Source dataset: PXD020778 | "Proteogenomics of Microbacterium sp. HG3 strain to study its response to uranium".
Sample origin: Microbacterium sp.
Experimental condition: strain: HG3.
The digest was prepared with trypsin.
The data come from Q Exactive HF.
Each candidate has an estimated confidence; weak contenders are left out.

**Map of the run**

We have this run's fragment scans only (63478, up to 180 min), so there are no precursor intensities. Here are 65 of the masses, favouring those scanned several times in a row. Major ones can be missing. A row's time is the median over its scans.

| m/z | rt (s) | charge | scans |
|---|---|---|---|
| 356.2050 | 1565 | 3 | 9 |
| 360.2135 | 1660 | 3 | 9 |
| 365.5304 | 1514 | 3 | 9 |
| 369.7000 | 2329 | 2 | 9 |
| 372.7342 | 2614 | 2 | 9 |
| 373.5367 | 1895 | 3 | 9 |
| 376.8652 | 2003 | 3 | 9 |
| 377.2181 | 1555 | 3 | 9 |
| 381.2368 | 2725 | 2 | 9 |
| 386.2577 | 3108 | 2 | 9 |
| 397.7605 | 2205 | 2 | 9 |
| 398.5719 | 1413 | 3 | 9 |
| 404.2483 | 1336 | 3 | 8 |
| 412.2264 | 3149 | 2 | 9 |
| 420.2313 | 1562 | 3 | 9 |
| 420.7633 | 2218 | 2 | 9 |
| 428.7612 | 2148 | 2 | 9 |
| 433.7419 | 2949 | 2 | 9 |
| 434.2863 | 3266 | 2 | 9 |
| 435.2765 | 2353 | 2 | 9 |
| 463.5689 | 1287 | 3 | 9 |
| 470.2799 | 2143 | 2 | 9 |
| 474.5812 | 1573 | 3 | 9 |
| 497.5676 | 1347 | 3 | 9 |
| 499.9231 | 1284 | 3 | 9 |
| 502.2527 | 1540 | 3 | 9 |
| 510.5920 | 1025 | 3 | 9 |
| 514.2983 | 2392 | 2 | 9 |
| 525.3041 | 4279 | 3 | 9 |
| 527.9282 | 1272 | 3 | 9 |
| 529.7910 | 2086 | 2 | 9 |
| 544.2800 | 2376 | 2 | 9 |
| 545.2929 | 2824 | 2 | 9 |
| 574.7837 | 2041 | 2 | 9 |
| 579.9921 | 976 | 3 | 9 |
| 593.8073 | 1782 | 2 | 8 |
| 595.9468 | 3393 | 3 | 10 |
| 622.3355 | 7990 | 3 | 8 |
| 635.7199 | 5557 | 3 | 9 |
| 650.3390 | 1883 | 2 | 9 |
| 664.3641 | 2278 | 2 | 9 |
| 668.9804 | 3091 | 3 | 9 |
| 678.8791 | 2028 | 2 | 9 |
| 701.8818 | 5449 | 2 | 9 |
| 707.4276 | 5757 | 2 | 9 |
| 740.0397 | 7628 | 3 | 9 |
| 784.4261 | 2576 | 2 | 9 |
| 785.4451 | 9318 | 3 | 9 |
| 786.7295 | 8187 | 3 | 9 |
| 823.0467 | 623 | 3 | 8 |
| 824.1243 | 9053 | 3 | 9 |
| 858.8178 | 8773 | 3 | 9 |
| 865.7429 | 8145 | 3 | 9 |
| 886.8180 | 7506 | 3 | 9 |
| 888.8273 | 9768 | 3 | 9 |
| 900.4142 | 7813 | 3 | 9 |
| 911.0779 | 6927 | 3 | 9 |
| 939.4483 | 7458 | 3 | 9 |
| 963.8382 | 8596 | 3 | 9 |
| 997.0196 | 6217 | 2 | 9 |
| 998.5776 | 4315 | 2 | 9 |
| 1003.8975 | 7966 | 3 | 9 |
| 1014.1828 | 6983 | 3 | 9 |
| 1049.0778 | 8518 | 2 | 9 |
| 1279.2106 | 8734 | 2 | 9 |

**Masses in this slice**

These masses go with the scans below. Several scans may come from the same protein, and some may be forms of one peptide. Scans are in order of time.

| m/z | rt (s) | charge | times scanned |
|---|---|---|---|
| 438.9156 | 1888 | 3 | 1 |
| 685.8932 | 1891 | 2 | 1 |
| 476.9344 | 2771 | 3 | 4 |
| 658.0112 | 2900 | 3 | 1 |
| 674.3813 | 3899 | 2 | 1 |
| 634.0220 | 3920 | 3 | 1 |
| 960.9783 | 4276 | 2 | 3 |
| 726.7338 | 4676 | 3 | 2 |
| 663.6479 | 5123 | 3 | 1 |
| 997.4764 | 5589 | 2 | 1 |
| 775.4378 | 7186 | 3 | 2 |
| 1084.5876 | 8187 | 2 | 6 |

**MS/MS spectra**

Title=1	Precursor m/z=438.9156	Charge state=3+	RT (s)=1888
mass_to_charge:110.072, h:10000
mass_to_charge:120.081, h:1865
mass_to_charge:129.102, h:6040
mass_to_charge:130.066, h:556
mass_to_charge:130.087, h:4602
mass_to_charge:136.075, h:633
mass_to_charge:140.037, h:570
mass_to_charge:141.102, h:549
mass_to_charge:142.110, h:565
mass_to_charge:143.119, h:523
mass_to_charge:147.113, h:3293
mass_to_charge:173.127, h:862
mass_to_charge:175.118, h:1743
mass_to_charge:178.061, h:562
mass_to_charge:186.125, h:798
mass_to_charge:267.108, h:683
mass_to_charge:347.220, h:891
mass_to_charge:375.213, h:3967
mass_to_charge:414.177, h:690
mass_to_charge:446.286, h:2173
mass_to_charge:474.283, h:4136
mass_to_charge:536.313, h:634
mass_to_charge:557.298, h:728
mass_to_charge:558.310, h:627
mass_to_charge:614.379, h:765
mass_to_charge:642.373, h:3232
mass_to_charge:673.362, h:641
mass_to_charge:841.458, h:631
Marked peaks: 147.113: y1 +K, 536.313: y4 +EFL, 673.362: y5 +H, 841.458: y7 +PA, 375.213: b3 +RAF, 474.283: b4 +V, 642.373: b6 +PA, 129.102: y1-H2O, 130.087: y1-NH3, 347.220: a3, 446.286: a4, 614.379: a6, 267.108: internal HE, 414.177: internal HEF, 110.072: immonium H, 120.081: immonium F
Proposed peptides:
  RAFVPAHEFLK, very high, 99%

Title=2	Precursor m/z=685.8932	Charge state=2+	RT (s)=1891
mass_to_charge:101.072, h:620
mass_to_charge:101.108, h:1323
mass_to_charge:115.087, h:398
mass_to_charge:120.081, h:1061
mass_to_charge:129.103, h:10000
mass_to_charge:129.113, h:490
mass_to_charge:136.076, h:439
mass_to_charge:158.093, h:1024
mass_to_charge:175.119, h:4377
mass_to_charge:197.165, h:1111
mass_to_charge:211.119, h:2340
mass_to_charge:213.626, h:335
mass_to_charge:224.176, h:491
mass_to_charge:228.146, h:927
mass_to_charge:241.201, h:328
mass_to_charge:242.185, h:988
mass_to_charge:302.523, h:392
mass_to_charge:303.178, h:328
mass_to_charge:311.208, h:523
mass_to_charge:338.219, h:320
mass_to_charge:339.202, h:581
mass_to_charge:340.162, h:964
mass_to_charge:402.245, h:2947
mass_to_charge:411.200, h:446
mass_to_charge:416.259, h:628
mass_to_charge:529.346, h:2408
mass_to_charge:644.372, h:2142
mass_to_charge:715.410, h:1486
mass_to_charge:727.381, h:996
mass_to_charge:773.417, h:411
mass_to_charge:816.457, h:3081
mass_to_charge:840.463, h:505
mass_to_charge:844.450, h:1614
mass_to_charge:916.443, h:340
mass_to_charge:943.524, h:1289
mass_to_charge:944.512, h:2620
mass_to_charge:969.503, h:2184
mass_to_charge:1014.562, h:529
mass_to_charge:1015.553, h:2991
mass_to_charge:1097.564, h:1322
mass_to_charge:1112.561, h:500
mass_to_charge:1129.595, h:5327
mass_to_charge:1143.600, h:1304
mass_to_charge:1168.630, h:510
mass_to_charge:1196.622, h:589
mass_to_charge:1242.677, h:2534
Marked peaks: 175.119: y1 +R, 303.178: y2 +Q, 416.259: y3 +L, 529.346: y4 +L, 644.372: y5 +D, 715.410: y6 +A, 816.457: y7 +T, 944.512: y8 +Q, 1015.553: y9 +A, 1129.595: y10 +N, 1242.677: y11 +L, 242.185: b2 +KL, 158.093: y1-NH3, 1112.561: y10-NH3, 224.176: b2-H2O, 338.219: b3-H2O, 339.202: b3-NH3, 101.108: a1, 101.072: immonium Q, 129.113: immonium R
Proposed peptides:
  KLNAQTADLLQR, very high, 99%
Likely interfering peptide: AREAVAELEAGVR [z=2] - 228.146: b2, 402.245: y4, 773.417: y7, 840.463: b8, 844.450: y8, 943.524: y9, 969.503: b9, 1014.562: y10, 1097.564: b11, 1143.600: y11, 1196.622: b12

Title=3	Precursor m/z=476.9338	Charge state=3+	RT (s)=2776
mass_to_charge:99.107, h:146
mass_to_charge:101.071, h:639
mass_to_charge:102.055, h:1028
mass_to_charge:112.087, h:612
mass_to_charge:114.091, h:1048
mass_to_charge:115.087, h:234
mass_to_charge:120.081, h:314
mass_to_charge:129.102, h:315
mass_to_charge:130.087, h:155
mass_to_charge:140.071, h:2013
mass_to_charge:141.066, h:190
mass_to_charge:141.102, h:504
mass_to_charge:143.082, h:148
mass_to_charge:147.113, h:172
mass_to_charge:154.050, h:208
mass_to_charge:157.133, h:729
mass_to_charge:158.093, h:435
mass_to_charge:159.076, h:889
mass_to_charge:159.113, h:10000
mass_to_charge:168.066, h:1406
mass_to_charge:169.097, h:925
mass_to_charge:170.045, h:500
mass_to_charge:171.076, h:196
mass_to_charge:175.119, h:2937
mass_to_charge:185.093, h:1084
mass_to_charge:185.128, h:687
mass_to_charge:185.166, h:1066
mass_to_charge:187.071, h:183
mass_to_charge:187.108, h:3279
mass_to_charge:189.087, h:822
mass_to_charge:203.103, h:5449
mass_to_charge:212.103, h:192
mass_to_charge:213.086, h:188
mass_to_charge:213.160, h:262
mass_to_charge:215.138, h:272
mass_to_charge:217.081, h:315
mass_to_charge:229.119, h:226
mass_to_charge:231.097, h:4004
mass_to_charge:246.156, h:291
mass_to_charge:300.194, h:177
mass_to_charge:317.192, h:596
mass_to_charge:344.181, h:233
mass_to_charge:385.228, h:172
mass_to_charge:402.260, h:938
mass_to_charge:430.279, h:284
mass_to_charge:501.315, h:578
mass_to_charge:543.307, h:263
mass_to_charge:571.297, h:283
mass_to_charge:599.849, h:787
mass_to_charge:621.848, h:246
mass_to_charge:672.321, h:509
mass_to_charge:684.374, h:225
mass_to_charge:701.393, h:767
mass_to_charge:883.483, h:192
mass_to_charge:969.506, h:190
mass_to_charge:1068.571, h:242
Marked peaks: 175.119: y1 +R, 246.156: y2 +A, 317.192: y3 +A, 430.279: y4 +I, 501.315: y5 +A, 701.393: y7 +AE, 543.307: y10++ +VER, 599.849: y11++ +L, 231.097: b2 +TE, 344.181: b3 +L, 158.093: y1-NH3, 684.374: y7-NH3, 969.506: y9-NH3, 1068.571: y10-NH3, 213.086: b2-H2O, 203.103: a2, 102.055: immonium E, 112.087: immonium R-NH3
Proposed peptides:
  TELVERAEAIAAR, very high, 99%

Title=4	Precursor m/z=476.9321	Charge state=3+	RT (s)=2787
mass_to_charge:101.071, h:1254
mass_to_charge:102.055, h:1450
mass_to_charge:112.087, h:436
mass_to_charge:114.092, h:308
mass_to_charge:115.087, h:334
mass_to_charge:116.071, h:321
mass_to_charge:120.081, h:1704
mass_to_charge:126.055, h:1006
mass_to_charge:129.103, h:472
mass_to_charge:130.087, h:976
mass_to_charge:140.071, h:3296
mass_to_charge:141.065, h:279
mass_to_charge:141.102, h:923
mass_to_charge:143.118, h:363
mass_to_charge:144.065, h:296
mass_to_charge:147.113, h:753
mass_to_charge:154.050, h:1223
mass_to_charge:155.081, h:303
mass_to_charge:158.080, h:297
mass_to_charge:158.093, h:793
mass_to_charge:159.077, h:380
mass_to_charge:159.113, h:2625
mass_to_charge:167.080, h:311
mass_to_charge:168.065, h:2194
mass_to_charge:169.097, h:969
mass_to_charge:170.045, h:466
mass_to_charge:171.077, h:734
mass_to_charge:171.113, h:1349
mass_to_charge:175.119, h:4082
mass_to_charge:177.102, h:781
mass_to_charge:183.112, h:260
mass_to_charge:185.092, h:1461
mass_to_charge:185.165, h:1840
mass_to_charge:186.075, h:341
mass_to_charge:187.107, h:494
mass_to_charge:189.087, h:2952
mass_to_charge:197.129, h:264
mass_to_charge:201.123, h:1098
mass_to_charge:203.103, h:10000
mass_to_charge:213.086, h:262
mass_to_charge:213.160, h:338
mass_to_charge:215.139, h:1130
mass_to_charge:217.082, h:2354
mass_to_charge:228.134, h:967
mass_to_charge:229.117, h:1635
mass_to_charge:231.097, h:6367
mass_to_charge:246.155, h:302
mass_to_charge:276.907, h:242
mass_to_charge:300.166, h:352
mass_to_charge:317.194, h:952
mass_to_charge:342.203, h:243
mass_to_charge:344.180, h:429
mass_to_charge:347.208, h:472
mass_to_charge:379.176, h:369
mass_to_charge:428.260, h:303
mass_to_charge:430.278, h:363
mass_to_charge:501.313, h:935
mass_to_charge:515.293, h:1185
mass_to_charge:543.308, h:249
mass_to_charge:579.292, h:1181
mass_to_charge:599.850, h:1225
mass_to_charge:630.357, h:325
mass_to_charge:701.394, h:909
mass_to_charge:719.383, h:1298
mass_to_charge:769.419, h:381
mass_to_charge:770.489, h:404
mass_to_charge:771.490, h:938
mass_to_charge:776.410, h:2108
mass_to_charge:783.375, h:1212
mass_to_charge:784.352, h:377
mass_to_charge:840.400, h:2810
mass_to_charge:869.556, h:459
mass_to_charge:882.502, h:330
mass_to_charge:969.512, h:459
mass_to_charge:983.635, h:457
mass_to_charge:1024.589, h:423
Same precursor as scan 3 and at about the same time. The peaks in common include that scan's y1, y2, y3, y4, y5, y7, y10++ and y11++.
Marked peaks: 175.119: y1 +R, 246.155: y2 +A, 317.194: y3 +A, 430.278: y4 +I, 501.313: y5 +A, 630.357: y6 +E, 701.394: y7 +A, 543.308: y10++ +VER, 599.850: y11++ +L, 231.097: b2 +TE, 344.180: b3 +L, 158.093: y1-NH3, 300.166: y3-NH3, 969.512: y9-NH3, 213.086: b2-H2O, 203.103: a2, 342.203: internal ELV, 102.055: immonium E, 112.087: immonium R-NH3
Proposed peptides:
  TELVERAEAIAAR, very high, 99%
Likely interfering peptide: IGGFSLGM(+15.99)R [z=2] - 171.113: b2, 228.134: b3, 379.176: y3, 579.292: y5, 840.400: y8

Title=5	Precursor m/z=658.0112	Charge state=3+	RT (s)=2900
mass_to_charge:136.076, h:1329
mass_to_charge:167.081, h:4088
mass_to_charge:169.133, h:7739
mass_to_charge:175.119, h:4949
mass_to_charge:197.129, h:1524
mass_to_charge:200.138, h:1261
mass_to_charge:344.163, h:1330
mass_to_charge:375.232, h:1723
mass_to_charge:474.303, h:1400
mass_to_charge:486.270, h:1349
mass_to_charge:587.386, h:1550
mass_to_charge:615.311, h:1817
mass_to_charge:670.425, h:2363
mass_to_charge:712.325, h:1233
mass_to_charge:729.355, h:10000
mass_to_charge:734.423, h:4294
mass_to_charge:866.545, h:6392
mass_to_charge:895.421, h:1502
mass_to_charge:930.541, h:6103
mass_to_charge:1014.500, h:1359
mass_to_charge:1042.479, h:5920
Marked peaks: 175.119: y1 +R, 375.232: y3 +TV, 474.303: y4 +V, 587.386: y5 +L, 734.423: y6 +M(+15.99), 930.541: y8 +PV, 486.270: b4, 615.311: b5 +E, 729.355: b6 +N, 1042.479: b9 +PSE, 670.425: y6-CH4SO, 866.545: y8-CH4SO, 712.325: b6-NH3, 895.421: b8-H2O, 169.133: internal PV-CO, 197.129: internal PV, 344.163: internal PVM(+15.99)
Proposed peptides:
  SRIEENPSEPVM(+15.99)LVTVR, very high, 99%
From: Response regulator transcription factor (NMQ05_13705, A0ACD4B3B3, Microbacterium maritypicum)

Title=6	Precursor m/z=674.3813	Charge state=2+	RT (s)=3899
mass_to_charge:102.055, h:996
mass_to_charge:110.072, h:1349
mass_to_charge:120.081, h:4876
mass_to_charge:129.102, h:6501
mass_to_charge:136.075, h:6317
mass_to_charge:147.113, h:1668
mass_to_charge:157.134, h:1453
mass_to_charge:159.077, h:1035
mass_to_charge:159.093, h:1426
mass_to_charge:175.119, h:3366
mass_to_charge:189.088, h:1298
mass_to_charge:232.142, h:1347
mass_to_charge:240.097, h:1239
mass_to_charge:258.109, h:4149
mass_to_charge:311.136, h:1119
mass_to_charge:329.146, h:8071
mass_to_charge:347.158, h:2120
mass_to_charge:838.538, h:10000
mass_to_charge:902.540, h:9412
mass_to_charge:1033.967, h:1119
Marked peaks: 147.113: y1 +K, 902.540: y8, 189.088: b2 +ST, 347.158: b4 +SA, 129.102: y1-H2O, 838.538: y8-CH4SO, 258.109: b3-H2O, 329.146: b4-H2O
Proposed peptides:
  STSAVPIIM(+15.99)LTAK, high, 90%
From: Response regulator transcription factor (NMQ05_13705, A0ACD4B3B3, Microbacterium maritypicum)

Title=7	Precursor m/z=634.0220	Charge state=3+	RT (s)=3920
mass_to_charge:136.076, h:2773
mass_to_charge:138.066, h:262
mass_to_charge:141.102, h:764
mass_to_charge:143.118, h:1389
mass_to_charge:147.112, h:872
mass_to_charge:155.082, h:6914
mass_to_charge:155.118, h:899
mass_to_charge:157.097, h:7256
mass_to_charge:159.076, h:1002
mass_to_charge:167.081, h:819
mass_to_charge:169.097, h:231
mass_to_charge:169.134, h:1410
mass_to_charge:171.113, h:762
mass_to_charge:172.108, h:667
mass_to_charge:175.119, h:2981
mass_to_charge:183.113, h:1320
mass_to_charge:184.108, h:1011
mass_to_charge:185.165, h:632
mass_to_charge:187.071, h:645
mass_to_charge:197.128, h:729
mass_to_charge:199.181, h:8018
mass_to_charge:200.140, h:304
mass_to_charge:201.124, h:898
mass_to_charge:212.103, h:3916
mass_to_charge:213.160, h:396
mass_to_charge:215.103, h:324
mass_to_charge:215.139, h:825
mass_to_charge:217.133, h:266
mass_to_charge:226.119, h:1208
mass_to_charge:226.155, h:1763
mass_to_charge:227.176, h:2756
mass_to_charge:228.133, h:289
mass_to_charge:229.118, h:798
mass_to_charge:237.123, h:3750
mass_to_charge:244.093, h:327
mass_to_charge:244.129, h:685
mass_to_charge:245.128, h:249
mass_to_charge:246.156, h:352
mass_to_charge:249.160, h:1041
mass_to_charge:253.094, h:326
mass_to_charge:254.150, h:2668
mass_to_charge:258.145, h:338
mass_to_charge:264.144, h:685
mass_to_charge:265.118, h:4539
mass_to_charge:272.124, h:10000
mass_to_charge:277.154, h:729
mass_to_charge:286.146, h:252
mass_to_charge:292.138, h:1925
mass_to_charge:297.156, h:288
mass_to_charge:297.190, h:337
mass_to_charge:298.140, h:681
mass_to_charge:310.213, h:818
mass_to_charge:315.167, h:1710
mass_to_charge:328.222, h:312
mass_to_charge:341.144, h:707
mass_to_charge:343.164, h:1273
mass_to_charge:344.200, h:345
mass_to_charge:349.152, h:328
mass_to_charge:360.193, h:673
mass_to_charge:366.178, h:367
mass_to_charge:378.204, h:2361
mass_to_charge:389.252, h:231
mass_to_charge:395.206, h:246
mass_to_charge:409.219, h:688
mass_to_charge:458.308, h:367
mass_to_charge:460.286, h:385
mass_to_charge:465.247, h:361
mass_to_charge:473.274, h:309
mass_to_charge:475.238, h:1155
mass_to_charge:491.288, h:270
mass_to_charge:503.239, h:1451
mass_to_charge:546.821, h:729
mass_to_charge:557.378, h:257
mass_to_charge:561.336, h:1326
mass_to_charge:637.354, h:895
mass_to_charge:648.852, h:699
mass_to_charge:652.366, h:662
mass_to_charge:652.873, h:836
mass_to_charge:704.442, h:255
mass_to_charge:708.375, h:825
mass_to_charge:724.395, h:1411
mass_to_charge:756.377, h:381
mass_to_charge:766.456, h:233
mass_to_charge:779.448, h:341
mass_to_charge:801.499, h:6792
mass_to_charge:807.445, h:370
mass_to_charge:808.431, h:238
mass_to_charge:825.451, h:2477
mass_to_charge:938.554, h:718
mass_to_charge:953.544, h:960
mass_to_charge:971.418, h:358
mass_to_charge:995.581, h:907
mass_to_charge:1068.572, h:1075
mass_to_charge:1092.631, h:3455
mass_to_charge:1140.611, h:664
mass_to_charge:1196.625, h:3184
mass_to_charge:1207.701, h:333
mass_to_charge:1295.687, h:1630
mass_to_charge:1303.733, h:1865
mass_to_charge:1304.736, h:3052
Marked peaks: 175.119: y1 +R, 389.252: y3 +TI, 460.286: y4 +A, 561.336: y5 +T, 724.395: y6 +Y, 825.451: y7 +T, 953.544: y8 +K, 1068.572: y9 +D, 1196.625: y11 +GA, 1295.687: y12 +V, 227.176: b2 +LL, 328.222: b3 +T, 491.288: b4 +Y, 807.445: y7-H2O, 310.213: b3-H2O, 473.274: b4-H2O, 199.181: a2, 228.133: internal VGA, 244.093: internal GAD, 315.167: internal ADK, 343.164: internal VGAD, 360.193: internal LTY-H2O, 378.204: internal LTY, 136.076: immonium Y
Proposed peptides:
  LLTYIVGADKTYTATIR selected as M+1, very high, 99%

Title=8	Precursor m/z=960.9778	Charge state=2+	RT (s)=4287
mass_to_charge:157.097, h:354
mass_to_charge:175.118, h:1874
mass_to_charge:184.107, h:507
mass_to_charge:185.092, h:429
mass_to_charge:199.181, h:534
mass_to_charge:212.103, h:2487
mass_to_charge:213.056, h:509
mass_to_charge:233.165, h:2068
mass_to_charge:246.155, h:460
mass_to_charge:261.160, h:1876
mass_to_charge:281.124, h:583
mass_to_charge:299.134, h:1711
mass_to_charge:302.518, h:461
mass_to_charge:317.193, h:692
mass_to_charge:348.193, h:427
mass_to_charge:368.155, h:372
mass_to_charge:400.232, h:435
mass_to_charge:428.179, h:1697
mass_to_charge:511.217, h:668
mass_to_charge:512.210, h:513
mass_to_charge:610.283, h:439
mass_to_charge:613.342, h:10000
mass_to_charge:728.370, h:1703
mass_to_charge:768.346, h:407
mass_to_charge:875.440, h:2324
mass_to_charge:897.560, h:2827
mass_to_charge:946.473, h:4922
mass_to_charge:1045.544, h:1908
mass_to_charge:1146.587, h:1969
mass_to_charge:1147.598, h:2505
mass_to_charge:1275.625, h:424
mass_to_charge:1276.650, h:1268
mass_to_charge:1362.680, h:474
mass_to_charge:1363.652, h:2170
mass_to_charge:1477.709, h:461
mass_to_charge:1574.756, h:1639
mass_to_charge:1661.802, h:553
Marked peaks: 175.118: y1 +R, 246.155: y2 +A, 317.193: y3 +A, 613.342: y6 +PAQ, 728.370: y7 +D, 875.440: y8 +F, 946.473: y9 +A, 1045.544: y10 +V, 1146.587: y11 +T, 1275.625: y12 +E, 1362.680: y13 +S, 261.160: b2 +FL, 348.193: b3 +S, 233.165: a2, 157.097: internal SP-CO, 184.107: internal PN-CO, 185.092: internal SP, 212.103: internal PN, 281.124: internal SPN-H2O, 299.134: internal SPN, 428.179: internal PNSE, 1147.598: y11 iso1
Proposed peptides:
  FLSPNSETVAFDPAQAAR, very high, 99%

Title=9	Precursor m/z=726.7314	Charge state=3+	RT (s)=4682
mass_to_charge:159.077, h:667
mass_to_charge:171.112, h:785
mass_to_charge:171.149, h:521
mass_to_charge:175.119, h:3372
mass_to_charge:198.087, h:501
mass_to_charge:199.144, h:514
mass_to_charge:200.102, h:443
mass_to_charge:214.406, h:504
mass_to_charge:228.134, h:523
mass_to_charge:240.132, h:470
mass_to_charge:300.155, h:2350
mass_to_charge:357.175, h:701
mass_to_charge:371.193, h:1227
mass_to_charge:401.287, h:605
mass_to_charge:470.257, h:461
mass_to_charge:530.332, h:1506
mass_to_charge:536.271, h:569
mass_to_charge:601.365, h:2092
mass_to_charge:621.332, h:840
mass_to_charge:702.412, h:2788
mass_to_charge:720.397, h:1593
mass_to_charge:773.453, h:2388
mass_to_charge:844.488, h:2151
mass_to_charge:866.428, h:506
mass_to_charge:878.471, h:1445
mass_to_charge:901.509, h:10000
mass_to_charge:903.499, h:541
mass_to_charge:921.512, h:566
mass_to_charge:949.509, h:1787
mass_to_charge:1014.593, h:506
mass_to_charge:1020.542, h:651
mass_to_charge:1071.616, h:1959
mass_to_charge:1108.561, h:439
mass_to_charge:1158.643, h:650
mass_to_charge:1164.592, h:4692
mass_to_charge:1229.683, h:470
Marked peaks: 175.119: y1 +R, 401.287: y3 +LL, 530.332: y4 +E, 601.365: y5 +A, 702.412: y6 +T, 773.453: y7 +A, 844.488: y8 +A, 901.509: y9 +G, 1014.593: y10 +I, 1071.616: y11 +G, 1158.643: y12 +S, 1229.683: y13 +A, 621.332: b5, 720.397: b6 +V, 878.471: b8 +TG, 949.509: b9 +A, 1020.542: b10 +A, 1164.592: b12 +SG, 921.512: a9, 159.077: internal TG, 171.112: internal GI, 171.149: internal VV-CO, 199.144: internal VV, 200.102: internal GAA, 228.134: internal GIG
Proposed peptides:
  TRTYVVTGAASGIGAATAELLR, very high, 99%
From: SDR family oxidoreductase (F6W70_16630, A0AAD3ZXS6, Microbacterium maritypicum)

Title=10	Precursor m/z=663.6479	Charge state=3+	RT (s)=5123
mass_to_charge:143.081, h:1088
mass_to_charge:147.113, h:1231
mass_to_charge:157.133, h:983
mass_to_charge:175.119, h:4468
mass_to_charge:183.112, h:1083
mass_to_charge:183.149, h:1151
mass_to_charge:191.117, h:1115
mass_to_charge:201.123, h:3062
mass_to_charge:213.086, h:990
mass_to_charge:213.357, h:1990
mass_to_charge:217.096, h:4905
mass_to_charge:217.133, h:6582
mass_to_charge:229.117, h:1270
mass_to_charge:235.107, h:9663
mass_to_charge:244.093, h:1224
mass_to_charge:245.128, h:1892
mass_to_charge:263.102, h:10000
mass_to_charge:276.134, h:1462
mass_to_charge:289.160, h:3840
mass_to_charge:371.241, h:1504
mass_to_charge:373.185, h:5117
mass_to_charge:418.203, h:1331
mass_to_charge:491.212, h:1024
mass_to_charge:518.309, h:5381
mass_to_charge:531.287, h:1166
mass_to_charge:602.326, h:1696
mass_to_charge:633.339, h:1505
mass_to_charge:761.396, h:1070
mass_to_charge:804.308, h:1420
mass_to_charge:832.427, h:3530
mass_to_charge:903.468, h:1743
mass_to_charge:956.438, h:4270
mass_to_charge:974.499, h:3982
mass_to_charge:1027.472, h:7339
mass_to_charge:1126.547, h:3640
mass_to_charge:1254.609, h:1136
Marked peaks: 175.119: y1 +R, 289.160: y3 +GG, 418.203: y4 +E, 531.287: y5 +L, 602.326: y6 +A, 956.438: y9 +GC(+57.02)H, 1027.472: y10 +A, 1126.547: y11 +V, 1254.609: y12 +Q, 263.102: b2 +FD, 491.212: b4 +LD, 235.107: a2, 201.123: internal DL-CO, 213.086: internal DP, 217.133: internal PF-CO, 229.117: internal DL, 245.128: internal PF, 276.134: internal FQ, 373.185: internal PFQ
Proposed peptides:
  FDLDPFQVAGC(+57.02)HALEGGR, very high, 99%
Likely interfering peptide: GADTDDSAAVIAAAQDFPVR [z=3] - 244.093: b3, 371.241: y3, 518.309: y4, 761.396: y6, 832.427: y7, 903.468: y8, 974.499: y9

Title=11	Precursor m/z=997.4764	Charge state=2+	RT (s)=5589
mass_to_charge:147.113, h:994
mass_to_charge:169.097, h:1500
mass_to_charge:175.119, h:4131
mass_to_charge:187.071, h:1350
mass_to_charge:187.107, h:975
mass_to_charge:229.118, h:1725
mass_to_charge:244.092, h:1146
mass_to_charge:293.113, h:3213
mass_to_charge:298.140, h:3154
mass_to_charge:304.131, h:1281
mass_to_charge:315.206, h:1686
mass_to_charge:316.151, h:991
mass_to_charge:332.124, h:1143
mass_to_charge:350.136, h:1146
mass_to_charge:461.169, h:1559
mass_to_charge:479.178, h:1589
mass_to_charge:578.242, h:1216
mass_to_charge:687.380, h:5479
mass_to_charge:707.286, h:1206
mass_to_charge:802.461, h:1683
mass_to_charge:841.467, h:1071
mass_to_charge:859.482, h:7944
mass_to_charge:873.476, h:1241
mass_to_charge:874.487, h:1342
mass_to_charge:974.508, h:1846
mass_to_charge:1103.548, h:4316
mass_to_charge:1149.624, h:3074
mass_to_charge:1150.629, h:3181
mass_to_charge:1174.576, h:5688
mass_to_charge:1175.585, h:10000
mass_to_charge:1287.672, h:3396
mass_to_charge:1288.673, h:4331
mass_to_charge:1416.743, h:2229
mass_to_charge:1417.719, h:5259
Marked peaks: 175.119: y1 +R, 802.461: y8, 859.482: y9 +G, 974.508: y10 +D, 1103.548: y11 +E, 1174.576: y12 +A, 1287.672: y13 +I, 187.071: b2 +EG, 350.136: b3 +Y, 479.178: b4 +E, 578.242: b5 +V, 707.286: b6 +E, 332.124: b3-H2O, 461.169: b4-H2O, 229.118: internal EV, 293.113: internal YE, 1288.673: y13 iso1
Proposed peptides:
  EGYEVEIAEDGPGALAAFR, very high, 99%
From: Response regulator transcription factor (NMQ05_13705, A0ACD4B3B3, Microbacterium maritypicum)

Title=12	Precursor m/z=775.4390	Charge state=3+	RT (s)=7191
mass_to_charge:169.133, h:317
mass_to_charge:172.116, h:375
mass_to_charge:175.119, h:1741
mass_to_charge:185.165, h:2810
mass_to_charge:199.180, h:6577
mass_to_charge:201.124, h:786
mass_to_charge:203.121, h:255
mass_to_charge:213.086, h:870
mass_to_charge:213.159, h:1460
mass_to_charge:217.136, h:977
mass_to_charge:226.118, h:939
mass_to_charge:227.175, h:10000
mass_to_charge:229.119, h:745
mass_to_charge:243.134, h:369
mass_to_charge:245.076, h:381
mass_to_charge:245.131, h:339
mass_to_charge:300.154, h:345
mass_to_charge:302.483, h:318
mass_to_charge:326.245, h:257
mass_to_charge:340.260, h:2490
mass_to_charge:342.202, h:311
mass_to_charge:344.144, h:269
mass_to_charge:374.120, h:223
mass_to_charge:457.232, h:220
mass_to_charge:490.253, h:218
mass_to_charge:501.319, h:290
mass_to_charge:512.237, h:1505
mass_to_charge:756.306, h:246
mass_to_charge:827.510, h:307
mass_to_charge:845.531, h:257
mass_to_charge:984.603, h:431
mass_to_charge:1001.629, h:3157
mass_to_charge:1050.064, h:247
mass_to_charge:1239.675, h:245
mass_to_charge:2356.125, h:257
Marked peaks: 175.119: y1 +R, 1001.629: y8, 501.319: y8++, 227.175: b2 +IL, 340.260: b3 +L, 984.603: y8-NH3, 199.180: a2, 185.165: internal LV-CO, 201.124: internal VE-CO, 213.086: internal PD, 213.159: internal LV, 229.119: internal VE, 245.076: internal ED, 300.154: internal DLA, 326.245: internal LLV, 342.202: internal LVE, 344.144: internal VED, 374.120: internal EDE, 457.232: internal LVED, 512.237: internal PDLAD
Proposed peptides:
  ILLVEDEPDLADPLAYLLRR, low, 60%
  something else, low, 40%
From: Response regulator transcription factor (NMQ05_13705, A0ACD4B3B3, Microbacterium maritypicum), if the peptide is right

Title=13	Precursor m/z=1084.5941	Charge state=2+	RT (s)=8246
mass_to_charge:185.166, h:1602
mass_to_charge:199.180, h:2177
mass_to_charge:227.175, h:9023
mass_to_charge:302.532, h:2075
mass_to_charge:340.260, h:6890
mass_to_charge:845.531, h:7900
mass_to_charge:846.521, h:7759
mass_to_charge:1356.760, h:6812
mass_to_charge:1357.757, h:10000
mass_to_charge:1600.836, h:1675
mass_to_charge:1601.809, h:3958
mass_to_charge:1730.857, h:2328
Marked peaks: 845.531: y7, 1356.760: y12, 1600.836: y14 +DE, 227.175: b2 +IL, 340.260: b3 +L, 199.180: a2, 1357.757: y12 iso1
Proposed peptides:
  ILLVEDEPDLADPLAYLLR, high, 90%
From: Response regulator transcription factor (NMQ05_13705, A0ACD4B3B3, Microbacterium maritypicum)

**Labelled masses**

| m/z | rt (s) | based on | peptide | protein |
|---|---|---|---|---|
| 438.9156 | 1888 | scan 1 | RAFVPAHEFLK | - |
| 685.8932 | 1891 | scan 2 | KLNAQTADLLQR | - |
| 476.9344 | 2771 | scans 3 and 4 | TELVERAEAIAAR | - |
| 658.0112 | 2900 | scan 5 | SRIEENPSEPVM(+15.99)LVTVR | Response regulator transcription factor (A0ACD4B3B3) |
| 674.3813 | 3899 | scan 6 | STSAVPIIM(+15.99)LTAK | Response regulator transcription factor (A0ACD4B3B3) |
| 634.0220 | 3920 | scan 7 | LLTYIVGADKTYTATIR selected as M+1 | - |
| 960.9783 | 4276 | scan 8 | FLSPNSETVAFDPAQAAR | - |
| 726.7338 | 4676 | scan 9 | TRTYVVTGAASGIGAATAELLR | SDR family oxidoreductase (A0AAD3ZXS6) |
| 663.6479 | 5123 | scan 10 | FDLDPFQVAGC(+57.02)HALEGGR | - |
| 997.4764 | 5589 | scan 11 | EGYEVEIAEDGPGALAAFR | Response regulator transcription factor (A0ACD4B3B3) |
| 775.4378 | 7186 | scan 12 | ILLVEDEPDLADPLAYLLRR (uncertain) | Response regulator transcription factor (A0ACD4B3B3), if the peptide is right |
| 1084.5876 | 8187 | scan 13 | ILLVEDEPDLADPLAYLLR | Response regulator transcription factor (A0ACD4B3B3) |

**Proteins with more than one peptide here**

- Scans 5, 6, 11 and 13: 4 peptides of Response regulator transcription factor (NMQ05_13705, A0ACD4B3B3, Microbacterium maritypicum). These scans cover residues 4-22, 24-42, 69-81 and 203-219 of its 227 residues. Scan 12 may belong here too.